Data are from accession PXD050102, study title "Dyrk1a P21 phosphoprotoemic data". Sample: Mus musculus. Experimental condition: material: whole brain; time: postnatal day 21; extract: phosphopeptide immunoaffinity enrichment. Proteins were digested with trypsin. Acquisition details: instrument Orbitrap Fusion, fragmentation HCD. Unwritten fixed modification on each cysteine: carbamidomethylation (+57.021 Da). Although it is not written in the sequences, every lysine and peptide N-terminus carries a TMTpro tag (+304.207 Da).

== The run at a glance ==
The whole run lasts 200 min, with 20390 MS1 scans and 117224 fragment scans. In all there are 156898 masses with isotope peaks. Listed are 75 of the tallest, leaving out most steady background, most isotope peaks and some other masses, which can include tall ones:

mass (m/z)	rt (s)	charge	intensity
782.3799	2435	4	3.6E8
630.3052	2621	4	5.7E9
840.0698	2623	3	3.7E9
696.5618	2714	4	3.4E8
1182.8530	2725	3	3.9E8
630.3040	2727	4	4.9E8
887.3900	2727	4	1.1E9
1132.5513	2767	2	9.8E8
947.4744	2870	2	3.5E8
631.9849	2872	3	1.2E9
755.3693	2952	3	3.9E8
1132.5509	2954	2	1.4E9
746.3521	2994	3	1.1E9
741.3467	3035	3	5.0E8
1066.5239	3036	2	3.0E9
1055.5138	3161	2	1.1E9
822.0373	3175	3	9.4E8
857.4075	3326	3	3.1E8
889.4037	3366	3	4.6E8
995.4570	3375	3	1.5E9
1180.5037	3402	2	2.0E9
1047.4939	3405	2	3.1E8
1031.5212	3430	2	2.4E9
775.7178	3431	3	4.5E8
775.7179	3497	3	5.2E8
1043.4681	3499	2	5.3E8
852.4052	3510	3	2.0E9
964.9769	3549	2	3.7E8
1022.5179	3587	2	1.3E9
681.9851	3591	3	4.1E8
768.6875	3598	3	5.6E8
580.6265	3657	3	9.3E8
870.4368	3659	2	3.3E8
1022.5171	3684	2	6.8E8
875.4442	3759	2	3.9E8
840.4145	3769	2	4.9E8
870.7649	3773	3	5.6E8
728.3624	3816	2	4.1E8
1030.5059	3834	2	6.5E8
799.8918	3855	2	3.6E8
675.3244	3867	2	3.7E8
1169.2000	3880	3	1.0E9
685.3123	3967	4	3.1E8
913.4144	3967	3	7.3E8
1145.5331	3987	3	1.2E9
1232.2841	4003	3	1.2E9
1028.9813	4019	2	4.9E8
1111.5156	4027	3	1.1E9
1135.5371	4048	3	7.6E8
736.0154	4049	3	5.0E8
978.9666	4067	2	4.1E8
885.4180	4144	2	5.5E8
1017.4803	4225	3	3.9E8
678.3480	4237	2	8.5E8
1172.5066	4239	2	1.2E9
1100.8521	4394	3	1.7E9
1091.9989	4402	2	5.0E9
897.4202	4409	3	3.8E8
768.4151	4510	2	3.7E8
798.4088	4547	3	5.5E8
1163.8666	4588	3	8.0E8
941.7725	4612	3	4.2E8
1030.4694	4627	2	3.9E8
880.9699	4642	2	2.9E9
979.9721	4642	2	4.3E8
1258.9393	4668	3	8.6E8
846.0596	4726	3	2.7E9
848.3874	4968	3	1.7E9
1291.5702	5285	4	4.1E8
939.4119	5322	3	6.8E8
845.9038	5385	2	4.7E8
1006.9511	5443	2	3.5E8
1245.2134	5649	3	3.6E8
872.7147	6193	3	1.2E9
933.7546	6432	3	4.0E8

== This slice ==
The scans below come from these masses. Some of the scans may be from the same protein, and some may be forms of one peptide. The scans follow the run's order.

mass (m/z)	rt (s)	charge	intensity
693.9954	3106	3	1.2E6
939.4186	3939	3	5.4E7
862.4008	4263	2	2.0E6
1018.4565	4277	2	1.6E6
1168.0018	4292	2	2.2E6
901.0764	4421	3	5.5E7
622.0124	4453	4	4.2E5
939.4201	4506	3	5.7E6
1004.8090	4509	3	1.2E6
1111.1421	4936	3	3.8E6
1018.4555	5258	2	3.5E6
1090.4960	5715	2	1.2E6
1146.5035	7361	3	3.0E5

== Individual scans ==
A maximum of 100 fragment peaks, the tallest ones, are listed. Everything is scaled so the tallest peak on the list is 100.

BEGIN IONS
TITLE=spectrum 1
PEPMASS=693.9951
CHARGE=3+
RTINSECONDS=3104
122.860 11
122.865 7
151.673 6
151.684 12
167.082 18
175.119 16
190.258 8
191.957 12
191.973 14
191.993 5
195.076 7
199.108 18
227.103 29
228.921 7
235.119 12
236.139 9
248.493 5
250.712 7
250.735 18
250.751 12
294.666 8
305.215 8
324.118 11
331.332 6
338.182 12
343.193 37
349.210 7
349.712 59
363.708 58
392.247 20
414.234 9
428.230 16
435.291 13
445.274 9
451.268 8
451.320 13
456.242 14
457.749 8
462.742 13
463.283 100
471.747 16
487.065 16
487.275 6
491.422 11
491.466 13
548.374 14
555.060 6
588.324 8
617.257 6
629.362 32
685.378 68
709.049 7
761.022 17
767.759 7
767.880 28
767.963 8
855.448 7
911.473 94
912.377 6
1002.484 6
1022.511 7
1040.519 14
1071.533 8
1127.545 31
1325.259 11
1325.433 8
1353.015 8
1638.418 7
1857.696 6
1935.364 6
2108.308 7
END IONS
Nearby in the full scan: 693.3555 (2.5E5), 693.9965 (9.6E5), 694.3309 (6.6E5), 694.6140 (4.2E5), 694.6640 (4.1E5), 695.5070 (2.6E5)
Candidate sequences: {"SAPS(ph)PESEPEPHLYR": "99%"}
From: Exophilin-5 (Exph5, Q0VAV2)
Peak labels: 175.119 = y1 | 199.108 = internal PE-28 | 227.103 = internal PE | 235.119 = internal PH | 294.666 = y4^2 | 305.215 = whole tag | 338.182 = y2 | 343.193 = y5^2 | 392.247 = b1 | 435.291 = a2 | 445.274 = b2-18 | 451.268 = y3 | 456.242 = y7^2 | 463.283 = b2 | 588.324 = y4 | 629.362 = b4-98 | 685.378 = y5 | 855.448 = b6-98 | 911.473 = y7 | 1022.511 = y8-18 | 1040.519 = y8 | 1071.533 = b8-98 | 1127.545 = y9

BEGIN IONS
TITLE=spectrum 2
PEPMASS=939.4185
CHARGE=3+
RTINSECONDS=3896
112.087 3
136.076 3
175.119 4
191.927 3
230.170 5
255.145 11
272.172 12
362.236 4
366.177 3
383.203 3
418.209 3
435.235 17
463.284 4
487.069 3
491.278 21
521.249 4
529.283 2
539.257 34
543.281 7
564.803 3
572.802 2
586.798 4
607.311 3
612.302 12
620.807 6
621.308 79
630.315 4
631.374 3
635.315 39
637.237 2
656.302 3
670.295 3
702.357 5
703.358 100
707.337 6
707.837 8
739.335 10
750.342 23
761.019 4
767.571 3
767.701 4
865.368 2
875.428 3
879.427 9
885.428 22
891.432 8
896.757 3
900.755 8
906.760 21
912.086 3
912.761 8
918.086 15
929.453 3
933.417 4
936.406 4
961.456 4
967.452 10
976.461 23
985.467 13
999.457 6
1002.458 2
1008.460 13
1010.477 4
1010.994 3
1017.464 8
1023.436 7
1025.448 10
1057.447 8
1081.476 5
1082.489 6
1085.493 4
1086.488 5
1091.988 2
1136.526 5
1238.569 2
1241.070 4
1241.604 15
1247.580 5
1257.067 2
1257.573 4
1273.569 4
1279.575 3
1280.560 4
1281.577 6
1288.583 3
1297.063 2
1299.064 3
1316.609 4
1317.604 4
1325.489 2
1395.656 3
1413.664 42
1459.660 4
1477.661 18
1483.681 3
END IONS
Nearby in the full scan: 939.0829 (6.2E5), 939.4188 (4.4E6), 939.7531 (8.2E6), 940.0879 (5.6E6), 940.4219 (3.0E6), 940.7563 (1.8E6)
Candidate sequences: {"GEPDPERSS(ph)PPM(ox)LSADDAEYPR": "98%"}
From: SRC kinase signaling inhibitor 1 (Srcin1, Q9QWI6)
Peak labels: 112.087 = imm. R-17 | 136.076 = imm. Y | 175.119 = y1 | 255.145 = y2-17 | 272.172 = y2 | 362.236 = b1 | 383.203 = internal PER | 418.209 = y3-17 | 435.235 = y3 | 463.284 = a2 | 491.278 = b2 | 543.281 = b7^2 | 586.798 = b8^2 | 621.308 = b9-98^2 | 635.315 = y5 | 637.237 = internal PERSS(ph) | 670.295 = b9^2 | 703.358 = b4 | 707.337 = y13-64^2 | 707.837 = y13-64^2 iso1 | 739.335 = y13^2 | 750.342 = y6 | 865.368 = y7 | 906.760 = precursor-98^3 | 918.086 = precursor-64^3 | 929.453 = b6 | 933.417 = precursor-18^3 | 936.406 = y8 | 1008.460 = y18-98^2 | 1023.436 = y9 | 1025.448 = b16-17^2 | 1057.447 = y18^2 | 1136.526 = y10 | 1241.604 = b9-98 | 1316.609 = y12-64 | 1317.604 = y12-64 iso1 | 1413.664 = y13-64 | 1459.660 = y13-18 | 1477.661 = y13

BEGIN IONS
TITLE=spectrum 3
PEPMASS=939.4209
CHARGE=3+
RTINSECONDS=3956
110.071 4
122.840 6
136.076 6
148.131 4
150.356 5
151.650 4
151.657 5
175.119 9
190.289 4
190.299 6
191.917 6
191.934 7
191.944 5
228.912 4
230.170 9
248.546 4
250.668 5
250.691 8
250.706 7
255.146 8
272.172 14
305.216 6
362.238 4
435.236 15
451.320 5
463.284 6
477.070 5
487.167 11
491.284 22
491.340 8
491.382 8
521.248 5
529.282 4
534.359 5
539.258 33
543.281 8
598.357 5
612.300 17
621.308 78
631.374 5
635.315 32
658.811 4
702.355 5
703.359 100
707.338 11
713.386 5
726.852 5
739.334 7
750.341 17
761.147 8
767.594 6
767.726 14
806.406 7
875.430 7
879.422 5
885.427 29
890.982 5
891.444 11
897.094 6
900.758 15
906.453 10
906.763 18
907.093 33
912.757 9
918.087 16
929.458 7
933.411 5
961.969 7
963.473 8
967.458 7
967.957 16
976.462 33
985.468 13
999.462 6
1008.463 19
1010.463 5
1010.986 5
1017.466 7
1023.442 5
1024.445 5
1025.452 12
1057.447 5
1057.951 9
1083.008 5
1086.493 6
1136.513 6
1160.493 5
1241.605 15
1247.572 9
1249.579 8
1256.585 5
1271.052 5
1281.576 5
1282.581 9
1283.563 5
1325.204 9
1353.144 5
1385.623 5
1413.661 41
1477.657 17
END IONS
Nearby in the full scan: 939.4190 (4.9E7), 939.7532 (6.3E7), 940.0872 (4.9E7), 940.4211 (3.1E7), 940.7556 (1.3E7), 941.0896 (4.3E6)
The same precursor as scan 2. Shared peaks include that scan's y3, y5, y6, y9, y10, y13, y13^2 and y18^2.
Candidate sequences: {"GEPDPERSS(ph)PPM(ox)LSADDAEYPR": "95%", "GEPDPERS(ph)SPPM(ox)LSADDAEYPR": "5%"}
The site of the modification is ambiguous.
From: SRC kinase signaling inhibitor 1 (Srcin1, Q9QWI6)
Peak labels (first sequence): 136.076 = imm. Y | 175.119 = y1 | 255.146 = y2-17 | 272.172 = y2 | 305.216 = whole tag | 362.238 = b1 | 435.236 = y3 | 463.284 = a2 | 491.284 = b2 | 543.281 = b7^2 | 621.308 = b9-98^2 | 635.315 = y5 | 703.359 = b4 | 707.338 = y13-64^2 | 739.334 = y13^2 | 750.341 = y6 | 906.763 = precursor-98^3 | 907.093 = precursor-98^3 iso1 | 918.087 = precursor-64^3 | 929.458 = b6 | 933.411 = precursor-18^3 | 976.462 = b15^2 | 1008.463 = y18-98^2 | 1023.442 = y9 | 1024.445 = y9 iso1 | 1025.452 = b16-17^2 | 1057.447 = y18^2 | 1057.951 = y18^2 iso1 | 1136.513 = y10 | 1241.605 = b9-98 | 1283.563 = y11 | 1413.661 = y13-64 | 1477.657 = y13

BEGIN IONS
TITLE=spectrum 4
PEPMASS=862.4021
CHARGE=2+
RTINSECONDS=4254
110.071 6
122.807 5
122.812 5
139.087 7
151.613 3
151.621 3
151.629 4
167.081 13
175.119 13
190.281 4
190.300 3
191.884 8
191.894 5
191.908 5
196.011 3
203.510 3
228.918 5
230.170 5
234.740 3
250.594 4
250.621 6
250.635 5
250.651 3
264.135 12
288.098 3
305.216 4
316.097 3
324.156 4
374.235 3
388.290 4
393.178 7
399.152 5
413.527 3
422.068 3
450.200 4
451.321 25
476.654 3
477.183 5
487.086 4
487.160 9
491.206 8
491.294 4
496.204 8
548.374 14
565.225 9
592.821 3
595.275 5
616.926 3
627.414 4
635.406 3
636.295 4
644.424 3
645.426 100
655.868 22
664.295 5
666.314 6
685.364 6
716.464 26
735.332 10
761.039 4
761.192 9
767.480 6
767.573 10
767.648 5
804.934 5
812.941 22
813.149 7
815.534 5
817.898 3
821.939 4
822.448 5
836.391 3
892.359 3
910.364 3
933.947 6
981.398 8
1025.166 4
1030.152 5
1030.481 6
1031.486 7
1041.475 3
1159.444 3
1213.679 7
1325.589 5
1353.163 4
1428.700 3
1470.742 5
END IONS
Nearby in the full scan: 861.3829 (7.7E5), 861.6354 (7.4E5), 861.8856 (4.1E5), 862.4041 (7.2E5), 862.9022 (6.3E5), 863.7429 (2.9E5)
Candidate sequences: no confident match

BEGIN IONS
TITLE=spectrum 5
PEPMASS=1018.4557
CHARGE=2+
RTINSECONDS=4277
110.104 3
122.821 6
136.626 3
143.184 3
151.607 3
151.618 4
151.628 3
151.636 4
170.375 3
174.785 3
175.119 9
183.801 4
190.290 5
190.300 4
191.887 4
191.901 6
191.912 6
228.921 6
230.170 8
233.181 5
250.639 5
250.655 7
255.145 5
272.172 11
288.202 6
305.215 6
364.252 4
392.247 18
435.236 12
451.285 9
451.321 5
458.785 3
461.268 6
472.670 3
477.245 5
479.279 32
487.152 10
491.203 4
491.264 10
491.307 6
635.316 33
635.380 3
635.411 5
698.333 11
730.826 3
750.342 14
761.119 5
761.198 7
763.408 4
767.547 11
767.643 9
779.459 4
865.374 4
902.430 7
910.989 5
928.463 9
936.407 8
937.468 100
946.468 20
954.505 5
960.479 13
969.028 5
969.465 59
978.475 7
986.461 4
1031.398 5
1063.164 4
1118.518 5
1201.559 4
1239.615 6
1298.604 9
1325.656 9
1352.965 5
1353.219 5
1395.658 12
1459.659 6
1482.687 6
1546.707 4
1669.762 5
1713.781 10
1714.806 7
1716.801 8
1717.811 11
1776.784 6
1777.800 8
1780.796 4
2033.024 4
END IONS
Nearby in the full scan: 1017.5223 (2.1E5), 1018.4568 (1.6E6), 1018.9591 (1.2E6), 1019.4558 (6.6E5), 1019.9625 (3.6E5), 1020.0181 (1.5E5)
Compared with scan 2, the neutral mass is about 780.34 Da lighter. Recurring here: scan 2's y1, y2, y3, y5, y6, y7 and y8.
Candidate sequences: {"SSPPM(ox)LS(ph)ADDAEYPR": "99%"}
From: SRC kinase signaling inhibitor 1 (Srcin1, Q9QWI6)
Peak labels: 175.119 = y1 | 255.145 = y2-17 | 272.172 = y2 | 305.215 = whole tag | 364.252 = a1 | 392.247 = b1 | 435.236 = y3 | 451.285 = a2 | 461.268 = b2-18 | 479.279 = b2 | 635.316 = y5 | 750.342 = y6 | 865.374 = y7 | 936.407 = y8 | 969.465 = precursor-98^2 | 986.461 = precursor-64^2 | 1118.518 = y10-98 | 1459.659 = y13-98

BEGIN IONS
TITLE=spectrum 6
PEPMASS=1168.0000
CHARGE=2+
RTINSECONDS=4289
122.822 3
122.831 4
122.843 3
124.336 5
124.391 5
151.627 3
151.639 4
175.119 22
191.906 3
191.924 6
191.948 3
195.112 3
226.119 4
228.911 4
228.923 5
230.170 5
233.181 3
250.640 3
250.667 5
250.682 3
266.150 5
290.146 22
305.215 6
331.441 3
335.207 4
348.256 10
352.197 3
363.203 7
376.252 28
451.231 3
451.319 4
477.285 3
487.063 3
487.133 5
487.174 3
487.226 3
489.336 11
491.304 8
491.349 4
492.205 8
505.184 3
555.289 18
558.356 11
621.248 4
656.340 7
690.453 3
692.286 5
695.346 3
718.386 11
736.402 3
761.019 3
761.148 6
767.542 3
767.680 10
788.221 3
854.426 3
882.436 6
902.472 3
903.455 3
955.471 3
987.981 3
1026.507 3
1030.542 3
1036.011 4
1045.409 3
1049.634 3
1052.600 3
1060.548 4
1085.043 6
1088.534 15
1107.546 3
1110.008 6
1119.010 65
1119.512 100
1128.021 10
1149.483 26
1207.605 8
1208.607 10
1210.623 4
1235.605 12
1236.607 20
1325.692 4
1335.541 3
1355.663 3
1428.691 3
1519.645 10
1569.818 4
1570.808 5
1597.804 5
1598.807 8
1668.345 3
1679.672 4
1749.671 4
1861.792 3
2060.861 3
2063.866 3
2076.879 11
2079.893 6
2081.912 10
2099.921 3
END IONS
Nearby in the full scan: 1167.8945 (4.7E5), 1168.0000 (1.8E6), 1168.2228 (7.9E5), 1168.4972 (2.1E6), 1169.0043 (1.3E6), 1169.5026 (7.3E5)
Candidate sequences: {"AIS(ph)CPSGEPCSLAESDDR": "99%"}
From: Exophilin-5 (Exph5, Q0VAV2)
Peak labels: 175.119 = y1 | 290.146 = y2 | 305.215 = whole tag | 348.256 = a1 | 376.252 = b1 | 489.336 = b2 | 492.205 = y4 | 558.356 = b3-98 | 621.248 = y5 | 656.340 = b3 | 692.286 = y6 | 718.386 = b4-98 | 902.472 = b6-98 | 1088.534 = b8-98 | 1119.010 = precursor-98^2 | 1119.512 = precursor-98^2 iso1 | 1149.483 = y10 | 1335.541 = y12 | 1519.645 = y14 | 1679.672 = y15

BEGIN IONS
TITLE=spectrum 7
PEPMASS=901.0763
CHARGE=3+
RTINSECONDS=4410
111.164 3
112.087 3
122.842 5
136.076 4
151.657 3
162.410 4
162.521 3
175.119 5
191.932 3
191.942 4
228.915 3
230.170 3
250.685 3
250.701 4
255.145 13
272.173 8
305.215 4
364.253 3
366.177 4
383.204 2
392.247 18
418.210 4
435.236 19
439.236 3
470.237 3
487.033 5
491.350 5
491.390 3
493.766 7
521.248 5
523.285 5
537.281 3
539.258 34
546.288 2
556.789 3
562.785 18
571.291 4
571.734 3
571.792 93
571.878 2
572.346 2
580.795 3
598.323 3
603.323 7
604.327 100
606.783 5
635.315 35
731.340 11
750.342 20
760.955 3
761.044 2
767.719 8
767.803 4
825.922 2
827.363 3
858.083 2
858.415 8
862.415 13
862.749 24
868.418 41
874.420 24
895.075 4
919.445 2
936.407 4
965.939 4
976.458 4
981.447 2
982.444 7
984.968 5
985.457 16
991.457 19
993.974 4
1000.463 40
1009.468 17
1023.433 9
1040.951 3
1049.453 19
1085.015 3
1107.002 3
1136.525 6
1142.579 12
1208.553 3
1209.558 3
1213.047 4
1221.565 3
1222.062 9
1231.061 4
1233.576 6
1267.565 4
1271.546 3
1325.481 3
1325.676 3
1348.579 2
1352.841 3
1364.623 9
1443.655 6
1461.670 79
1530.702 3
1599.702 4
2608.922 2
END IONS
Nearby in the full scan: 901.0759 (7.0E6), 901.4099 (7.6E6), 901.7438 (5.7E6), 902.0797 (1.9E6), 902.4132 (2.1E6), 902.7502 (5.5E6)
Against scan 5, the neutral mass is about 665.31 Da heavier. Shared peaks include scan 5's b1, y1, y2, y3, y5, y6 and y8.
Candidate sequences: {"SPDPERSS(ph)PPMLSADDAEYPR": "98%"}
From: a variant or close relative of SRC kinase signaling inhibitor 1 (Srcin1, Q9QWI6)
Peak labels: 112.087 = imm. R-17 | 136.076 = imm. Y | 175.119 = y1 | 255.145 = y2-17 | 272.173 = y2 | 305.215 = whole tag | 364.253 = a1 | 383.204 = internal PER | 392.247 = b1 | 418.210 = y3-17 | 435.236 = y3 | 439.236 = internal PPML | 470.237 = internal PERS | 493.766 = b6^2 | 537.281 = b7^2 | 571.792 = b8-98^2 | 604.327 = b3 | 635.315 = y5 | 731.340 = y13^2 | 750.342 = y6 | 868.418 = precursor-98^3 | 895.075 = precursor-18^3 | 936.407 = y8 | 984.968 = b16-98^2 | 1000.463 = y18-98^2 | 1023.433 = y9 | 1049.453 = y18^2 | 1085.015 = b18-98^2 | 1136.525 = y10 | 1142.579 = b8-98 | 1267.565 = y11 | 1364.623 = y12 | 1443.655 = y13-18 | 1461.670 = y13 | 1530.702 = y14-98

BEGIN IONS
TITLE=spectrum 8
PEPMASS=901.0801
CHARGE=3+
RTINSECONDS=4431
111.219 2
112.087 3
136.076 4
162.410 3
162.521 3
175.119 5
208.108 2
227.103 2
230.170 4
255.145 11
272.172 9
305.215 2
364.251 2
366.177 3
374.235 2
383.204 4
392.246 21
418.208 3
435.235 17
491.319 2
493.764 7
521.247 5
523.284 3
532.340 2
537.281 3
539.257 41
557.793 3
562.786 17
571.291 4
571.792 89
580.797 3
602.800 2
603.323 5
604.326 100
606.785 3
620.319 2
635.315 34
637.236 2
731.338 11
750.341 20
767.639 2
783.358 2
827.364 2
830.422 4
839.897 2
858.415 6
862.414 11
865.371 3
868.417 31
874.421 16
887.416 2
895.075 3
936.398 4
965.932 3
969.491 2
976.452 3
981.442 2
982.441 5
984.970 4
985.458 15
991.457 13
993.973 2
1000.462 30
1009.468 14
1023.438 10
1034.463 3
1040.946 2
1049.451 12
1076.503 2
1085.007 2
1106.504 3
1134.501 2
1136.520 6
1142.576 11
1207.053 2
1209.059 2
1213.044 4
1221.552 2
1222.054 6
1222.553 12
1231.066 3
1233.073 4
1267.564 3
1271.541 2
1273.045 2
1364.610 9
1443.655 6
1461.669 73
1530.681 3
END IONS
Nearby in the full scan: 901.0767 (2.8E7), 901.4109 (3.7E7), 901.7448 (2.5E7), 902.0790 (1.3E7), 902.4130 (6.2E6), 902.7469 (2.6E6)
The same precursor as scan 7 and at about the same time. Recurring here: scan 7's y8, y9, y10, y11, y12, y13, y13^2 and y18^2.
Candidate sequences: {"SPDPERSS(ph)PPMLSADDAEYPR": "98%"}
From: a variant or close relative of SRC kinase signaling inhibitor 1 (Srcin1, Q9QWI6)
Peak labels: 112.087 = imm. R-17 | 136.076 = imm. Y | 175.119 = y1 | 227.103 = internal PE | 255.145 = y2-17 | 272.172 = y2 | 305.215 = whole tag | 364.251 = a1 | 383.204 = internal PER | 392.246 = b1 | 418.208 = y3-17 | 435.235 = y3 | 493.764 = b6^2 | 537.281 = b7^2 | 571.792 = b8-98^2 | 604.326 = b3 | 620.319 = b9-98^2 | 635.315 = y5 | 637.236 = internal PERSS(ph) | 731.338 = y13^2 | 750.341 = y6 | 783.358 = b11^2 | 830.422 = b5 | 839.897 = b12^2 | 865.371 = y7 | 868.417 = precursor-98^3 | 887.416 = y16-98^2 | 895.075 = precursor-18^3 | 936.398 = y8 | 969.491 = b6-17 | 976.452 = b15^2 | 984.970 = b16-98^2 | 1000.462 = y18-98^2 | 1023.438 = y9 | 1040.946 = y18-17^2 | 1049.451 = y18^2 | 1085.007 = b18-98^2 | 1106.504 = y20-98^2 | 1136.520 = y10 | 1142.576 = b8-98 | 1222.553 = b8-18 | 1267.564 = y11 | 1364.610 = y12 | 1443.655 = y13-18 | 1461.669 = y13 | 1530.681 = y14-98

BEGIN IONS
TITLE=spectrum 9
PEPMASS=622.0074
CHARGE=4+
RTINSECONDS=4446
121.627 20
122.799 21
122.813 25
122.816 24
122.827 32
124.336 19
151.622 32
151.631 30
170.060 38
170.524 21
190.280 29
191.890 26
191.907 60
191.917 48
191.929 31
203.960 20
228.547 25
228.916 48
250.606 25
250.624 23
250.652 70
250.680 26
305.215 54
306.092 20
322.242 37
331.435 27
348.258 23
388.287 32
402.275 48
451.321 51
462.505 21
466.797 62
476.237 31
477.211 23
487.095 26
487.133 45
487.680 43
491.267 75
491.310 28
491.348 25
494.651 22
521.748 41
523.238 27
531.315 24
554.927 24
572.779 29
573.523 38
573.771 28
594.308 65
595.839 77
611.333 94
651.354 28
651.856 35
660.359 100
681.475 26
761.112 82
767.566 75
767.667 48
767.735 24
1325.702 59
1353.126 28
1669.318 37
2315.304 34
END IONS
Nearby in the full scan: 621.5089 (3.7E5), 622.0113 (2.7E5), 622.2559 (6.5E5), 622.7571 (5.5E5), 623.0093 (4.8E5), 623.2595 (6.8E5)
Candidate sequences: unknown

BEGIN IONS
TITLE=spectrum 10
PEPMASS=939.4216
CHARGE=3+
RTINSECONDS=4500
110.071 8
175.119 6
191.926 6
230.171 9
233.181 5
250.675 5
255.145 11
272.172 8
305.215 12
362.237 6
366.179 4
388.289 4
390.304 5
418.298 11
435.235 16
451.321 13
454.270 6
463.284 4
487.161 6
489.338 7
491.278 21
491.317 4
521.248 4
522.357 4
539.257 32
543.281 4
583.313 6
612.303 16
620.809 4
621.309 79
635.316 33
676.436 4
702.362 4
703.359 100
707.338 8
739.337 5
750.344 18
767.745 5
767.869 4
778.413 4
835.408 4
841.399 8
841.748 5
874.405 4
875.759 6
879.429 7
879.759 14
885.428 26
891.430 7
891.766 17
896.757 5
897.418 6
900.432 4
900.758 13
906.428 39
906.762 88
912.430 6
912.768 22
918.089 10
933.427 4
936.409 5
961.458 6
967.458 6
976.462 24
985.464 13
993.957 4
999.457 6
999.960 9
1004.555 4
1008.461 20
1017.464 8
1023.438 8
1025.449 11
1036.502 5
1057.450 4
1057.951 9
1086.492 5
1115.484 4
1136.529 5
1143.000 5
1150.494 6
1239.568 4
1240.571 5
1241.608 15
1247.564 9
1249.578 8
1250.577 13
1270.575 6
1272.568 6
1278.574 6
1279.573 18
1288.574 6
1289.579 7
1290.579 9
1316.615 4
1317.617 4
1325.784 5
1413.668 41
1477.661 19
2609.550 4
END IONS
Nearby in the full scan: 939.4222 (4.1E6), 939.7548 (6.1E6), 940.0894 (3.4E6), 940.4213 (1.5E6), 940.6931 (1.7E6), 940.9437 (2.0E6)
The same precursor as scan 3, but 9 min later. Shared peaks include scan 3's y3, y5, y6, y9, y10, y13, y13^2 and y18^2.
Candidate sequences: {"GEPDPERSS(ph)PPM(ox)LSADDAEYPR": "90%", "GEPDPERS(ph)SPPM(ox)LSADDAEYPR": "10%"}
The site of the modification is ambiguous.
From: SRC kinase signaling inhibitor 1 (Srcin1, Q9QWI6)
Peak labels (first sequence): 175.119 = y1 | 255.145 = y2-17 | 272.172 = y2 | 305.215 = whole tag | 362.237 = b1 | 435.235 = y3 | 463.284 = a2 | 491.278 = b2 | 543.281 = b7^2 | 621.309 = b9-98^2 | 635.316 = y5 | 703.359 = b4 | 707.338 = y13-64^2 | 739.337 = y13^2 | 750.344 = y6 | 897.418 = b13^2 | 906.762 = precursor-98^3 | 918.089 = precursor-64^3 | 936.409 = y8 | 1008.461 = y18-98^2 | 1023.438 = y9 | 1025.449 = b16-17^2 | 1057.450 = y18^2 | 1057.951 = y18^2 iso1 | 1136.529 = y10 | 1241.608 = b9-98 | 1316.615 = y12-64 | 1317.617 = y12-64 iso1 | 1413.668 = y13-64 | 1477.661 = y13

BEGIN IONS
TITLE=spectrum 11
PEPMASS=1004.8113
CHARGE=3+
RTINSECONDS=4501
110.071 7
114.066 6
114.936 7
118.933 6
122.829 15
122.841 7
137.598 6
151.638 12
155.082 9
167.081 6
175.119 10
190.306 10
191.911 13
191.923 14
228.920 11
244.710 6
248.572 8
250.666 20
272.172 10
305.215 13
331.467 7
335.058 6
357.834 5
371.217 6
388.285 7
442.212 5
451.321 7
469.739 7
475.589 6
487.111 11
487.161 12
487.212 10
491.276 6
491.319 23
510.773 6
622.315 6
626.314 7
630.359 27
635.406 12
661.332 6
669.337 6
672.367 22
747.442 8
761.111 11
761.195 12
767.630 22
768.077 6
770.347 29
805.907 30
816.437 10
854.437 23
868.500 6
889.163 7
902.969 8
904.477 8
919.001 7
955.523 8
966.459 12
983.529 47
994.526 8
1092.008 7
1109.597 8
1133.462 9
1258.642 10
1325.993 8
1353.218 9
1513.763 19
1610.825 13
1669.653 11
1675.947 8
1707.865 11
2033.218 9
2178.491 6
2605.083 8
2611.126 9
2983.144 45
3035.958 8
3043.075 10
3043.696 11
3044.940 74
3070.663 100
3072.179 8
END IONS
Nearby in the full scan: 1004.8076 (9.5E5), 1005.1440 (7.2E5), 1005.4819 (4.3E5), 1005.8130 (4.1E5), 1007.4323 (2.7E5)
Candidate sequences: {"S(ph)SGAT(ph)PVSGPPPPSASSTPAGQPTAVSR": "45%", "SS(ph)GAT(ph)PVSGPPPPSASSTPAGQPTAVSR": "40%"}
The site of the modification is ambiguous.
From: SRC kinase signaling inhibitor 1 (Srcin1, Q9QWI6)
Peak labels (first sequence): 175.119 = y1 | 305.215 = whole tag | 630.359 = y6 | 770.347 = b5-98 | 805.907 = y17^2 | 854.437 = y18^2 | 902.969 = y19^2 | 966.459 = b7-98 | 983.529 = y10 | 1133.462 = b8-18 | 1258.642 = y13 | 1513.763 = y16 | 1610.825 = y17 | 1707.865 = y18

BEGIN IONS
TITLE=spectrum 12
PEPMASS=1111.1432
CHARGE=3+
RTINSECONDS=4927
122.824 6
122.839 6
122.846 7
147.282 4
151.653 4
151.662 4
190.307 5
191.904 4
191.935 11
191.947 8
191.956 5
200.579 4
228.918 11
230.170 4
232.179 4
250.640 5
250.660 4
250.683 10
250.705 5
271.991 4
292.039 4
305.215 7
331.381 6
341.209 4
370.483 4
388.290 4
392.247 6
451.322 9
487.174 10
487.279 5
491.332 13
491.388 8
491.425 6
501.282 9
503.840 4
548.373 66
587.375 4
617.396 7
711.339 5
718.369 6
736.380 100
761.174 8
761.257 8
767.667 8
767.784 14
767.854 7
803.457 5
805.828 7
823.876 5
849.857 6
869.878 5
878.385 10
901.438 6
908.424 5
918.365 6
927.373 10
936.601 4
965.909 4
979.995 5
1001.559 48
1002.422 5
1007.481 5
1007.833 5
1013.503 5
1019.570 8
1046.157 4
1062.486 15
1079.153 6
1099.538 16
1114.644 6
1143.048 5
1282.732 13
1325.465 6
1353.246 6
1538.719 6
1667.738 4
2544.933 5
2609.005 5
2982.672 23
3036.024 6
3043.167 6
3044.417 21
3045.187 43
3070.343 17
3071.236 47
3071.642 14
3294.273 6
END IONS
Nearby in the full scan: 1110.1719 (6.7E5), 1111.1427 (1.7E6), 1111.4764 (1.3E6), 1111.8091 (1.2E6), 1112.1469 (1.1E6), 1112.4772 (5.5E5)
Candidate sequences: {"SQTDPCS(ph)PTHDSSS(ph)PALPTGES(ph)PK": "55%", "SQTDPCS(ph)PTHDS(ph)SSPALPTGES(ph)PK": "15%", "SQTDPCS(ph)PTHDSS(ph)SPALPTGES(ph)PK": "10%"}
The site of the modification is ambiguous.
From: Zinc finger protein 358 (Zfp358, E9Q8M1)
Peak labels (first sequence): 305.215 = whole tag | 392.247 = b1 | 451.322 = y1 | 501.282 = y7-98^2 | 548.373 = y2 | 617.396 = y3-98 | 718.369 = b4-18 | 736.380 = b4 | 803.457 = y5-98 | 805.828 = b11^2 | 901.438 = y5 | 927.373 = b14-98^2 | 1001.559 = y7-98 | 1062.486 = b7-98 | 1099.538 = y7 | 1114.644 = y8-98 | 1282.732 = y10-98

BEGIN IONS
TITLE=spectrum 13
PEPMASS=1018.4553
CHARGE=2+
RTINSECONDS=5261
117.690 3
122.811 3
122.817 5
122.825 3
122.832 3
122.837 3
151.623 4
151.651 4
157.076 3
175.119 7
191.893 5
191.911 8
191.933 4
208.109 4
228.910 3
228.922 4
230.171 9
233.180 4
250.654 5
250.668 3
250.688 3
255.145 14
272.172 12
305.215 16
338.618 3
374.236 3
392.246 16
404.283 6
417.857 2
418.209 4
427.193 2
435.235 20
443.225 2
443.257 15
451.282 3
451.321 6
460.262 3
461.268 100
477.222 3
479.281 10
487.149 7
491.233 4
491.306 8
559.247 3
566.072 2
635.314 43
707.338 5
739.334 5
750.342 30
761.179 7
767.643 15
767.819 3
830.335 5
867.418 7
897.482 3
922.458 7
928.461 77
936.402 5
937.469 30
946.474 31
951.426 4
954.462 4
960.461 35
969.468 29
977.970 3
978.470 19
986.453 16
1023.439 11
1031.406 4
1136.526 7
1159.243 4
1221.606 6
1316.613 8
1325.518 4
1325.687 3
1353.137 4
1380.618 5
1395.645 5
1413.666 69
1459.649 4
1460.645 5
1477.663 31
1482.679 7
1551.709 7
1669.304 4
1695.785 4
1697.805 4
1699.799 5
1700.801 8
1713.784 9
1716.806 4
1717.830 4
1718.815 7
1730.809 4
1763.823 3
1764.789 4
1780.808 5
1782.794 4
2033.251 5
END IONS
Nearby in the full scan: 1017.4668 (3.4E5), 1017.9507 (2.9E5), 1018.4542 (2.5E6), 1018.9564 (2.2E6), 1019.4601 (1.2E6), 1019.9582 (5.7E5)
Same precursor as scan 5, but 16 min later. A modification may sit on another residue here, which would move the fragments between the two sites. The peaks in common include that scan's b1, y1, y2, y3, y5, y6 and y8.
Candidate sequences: {"SS(ph)PPM(ox)LSADDAEYPR": "99%"}
From: SRC kinase signaling inhibitor 1 (Srcin1, Q9QWI6)
Peak labels: 175.119 = y1 | 255.145 = y2-17 | 272.172 = y2 | 305.215 = whole tag | 392.246 = b1 | 418.209 = y3-17 | 435.235 = y3 | 461.268 = b2-98 | 559.247 = b2 | 635.314 = y5 | 707.338 = y13-64^2 | 739.334 = y13^2 | 750.342 = y6 | 936.402 = y8 | 969.468 = precursor-98^2 | 986.453 = precursor-64^2 | 1023.439 = y9 | 1136.526 = y10 | 1316.613 = y12-64 | 1380.618 = y12 | 1413.666 = y13-64 | 1459.649 = y13-18 | 1460.645 = y13-17 | 1477.663 = y13 | 1763.823 = b14-98

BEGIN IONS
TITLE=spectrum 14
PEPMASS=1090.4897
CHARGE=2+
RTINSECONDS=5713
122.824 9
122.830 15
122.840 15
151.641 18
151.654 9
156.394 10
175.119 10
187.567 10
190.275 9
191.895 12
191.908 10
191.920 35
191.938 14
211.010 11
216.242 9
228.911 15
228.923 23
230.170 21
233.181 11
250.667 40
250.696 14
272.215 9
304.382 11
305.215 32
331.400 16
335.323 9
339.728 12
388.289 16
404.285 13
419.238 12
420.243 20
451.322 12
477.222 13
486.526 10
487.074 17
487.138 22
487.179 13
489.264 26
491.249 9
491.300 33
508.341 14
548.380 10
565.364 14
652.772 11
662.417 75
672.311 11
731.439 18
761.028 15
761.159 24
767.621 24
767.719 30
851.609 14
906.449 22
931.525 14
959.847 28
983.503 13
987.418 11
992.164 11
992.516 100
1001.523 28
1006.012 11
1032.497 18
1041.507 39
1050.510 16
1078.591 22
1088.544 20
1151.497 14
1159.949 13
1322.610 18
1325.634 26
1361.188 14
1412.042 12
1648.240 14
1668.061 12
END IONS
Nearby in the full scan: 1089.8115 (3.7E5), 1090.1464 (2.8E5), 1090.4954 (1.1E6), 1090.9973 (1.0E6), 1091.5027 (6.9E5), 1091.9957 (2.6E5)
Candidate sequences: {"DS(ph)GSSSVFAES(ph)PGGK": "50%", "DSGSS(ph)SVFAES(ph)PGGK": "20%", "DSGS(ph)SSVFAES(ph)PGGK": "15%", "DSGSSS(ph)VFAES(ph)PGGK": "10%"}
The site of the modification is ambiguous.
From: SRC kinase signaling inhibitor 1 (Srcin1, Q9QWI6)
Peak labels (first sequence): 305.215 = whole tag | 420.243 = b1 | 451.322 = y1 | 489.264 = b2-98 | 508.341 = y2 | 565.364 = y3 | 662.417 = y4 | 731.439 = y5-98 | 906.449 = b7-98 | 931.525 = y7-98 | 1041.507 = precursor-98^2 | 1078.591 = y8-98 | 1151.497 = b8

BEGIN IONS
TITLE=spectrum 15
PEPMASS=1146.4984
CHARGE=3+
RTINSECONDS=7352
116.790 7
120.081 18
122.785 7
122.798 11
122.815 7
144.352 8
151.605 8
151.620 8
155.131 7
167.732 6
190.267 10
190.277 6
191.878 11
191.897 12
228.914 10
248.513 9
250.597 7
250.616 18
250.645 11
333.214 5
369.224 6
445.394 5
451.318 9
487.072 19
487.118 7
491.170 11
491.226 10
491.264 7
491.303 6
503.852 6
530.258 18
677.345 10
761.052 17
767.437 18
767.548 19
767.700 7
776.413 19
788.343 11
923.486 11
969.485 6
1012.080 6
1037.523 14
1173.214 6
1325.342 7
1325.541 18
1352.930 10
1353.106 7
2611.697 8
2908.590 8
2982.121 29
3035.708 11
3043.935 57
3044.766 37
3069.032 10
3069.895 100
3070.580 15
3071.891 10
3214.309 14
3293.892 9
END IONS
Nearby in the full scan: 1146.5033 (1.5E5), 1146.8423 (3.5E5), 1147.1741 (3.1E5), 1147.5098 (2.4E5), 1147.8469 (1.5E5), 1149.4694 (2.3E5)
Candidate sequences: {"QDEVFGGFVTEPQEES(ph)EEEVEEPEER": "40%", "QDEVFGGFVT(ph)EPQEESEEEVEEPEER": "20%"}
The site of the modification is ambiguous.
From: Ras GTPase-activating protein-binding protein 1 (G3bp1, P97855), if the peptide is right
Peak labels (first sequence): 120.081 = imm. F | 530.258 = y4 | 677.345 = b3 | 776.413 = b4 | 788.343 = y6 | 923.486 = b5 | 1037.523 = b7

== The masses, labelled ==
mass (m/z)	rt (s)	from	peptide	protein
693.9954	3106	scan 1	SAPS(ph)PESEPEPHLYR	Exph5
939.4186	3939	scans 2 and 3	GEPDPERSS(ph)PPM(ox)LSADDAEYPR	Srcin1
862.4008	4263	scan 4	unlabelled	-
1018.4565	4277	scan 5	SSPPM(ox)LS(ph)ADDAEYPR	Srcin1
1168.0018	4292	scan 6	AIS(ph)CPSGEPCSLAESDDR	Exph5
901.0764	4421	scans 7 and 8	SPDPERSS(ph)PPMLSADDAEYPR	a variant or close relative of Srcin1
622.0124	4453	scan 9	unlabelled	-
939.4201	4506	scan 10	GEPDPERSS(ph)PPM(ox)LSADDAEYPR (site uncertain)	Srcin1
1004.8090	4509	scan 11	S(ph)SGAT(ph)PVSGPPPPSASSTPAGQPTAVSR (site uncertain)	Srcin1
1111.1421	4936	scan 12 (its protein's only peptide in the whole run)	SQTDPCS(ph)PTHDSSS(ph)PALPTGES(ph)PK (site uncertain)	Zfp358 (rests on one peptide)
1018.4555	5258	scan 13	SS(ph)PPM(ox)LSADDAEYPR	Srcin1
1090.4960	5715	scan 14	DS(ph)GSSSVFAES(ph)PGGK (site uncertain)	Srcin1
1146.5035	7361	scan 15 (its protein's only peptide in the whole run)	QDEVFGGFVTEPQEES(ph)EEEVEEPEER (only a guess)	G3bp1, if the peptide is right (rests on one peptide)

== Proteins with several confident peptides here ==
- Scans 1 and 6: 2 peptides of Exophilin-5 (Exph5, Q0VAV2). These scans cover residues 1115-1132 and 1747-1761 of its 1960 residues.
- Scans 2, 3, 5, 7, 8, 10, 11, 13 and 14: 5 peptides of SRC kinase signaling inhibitor 1 (Srcin1, Q9QWI6) or of its close relatives.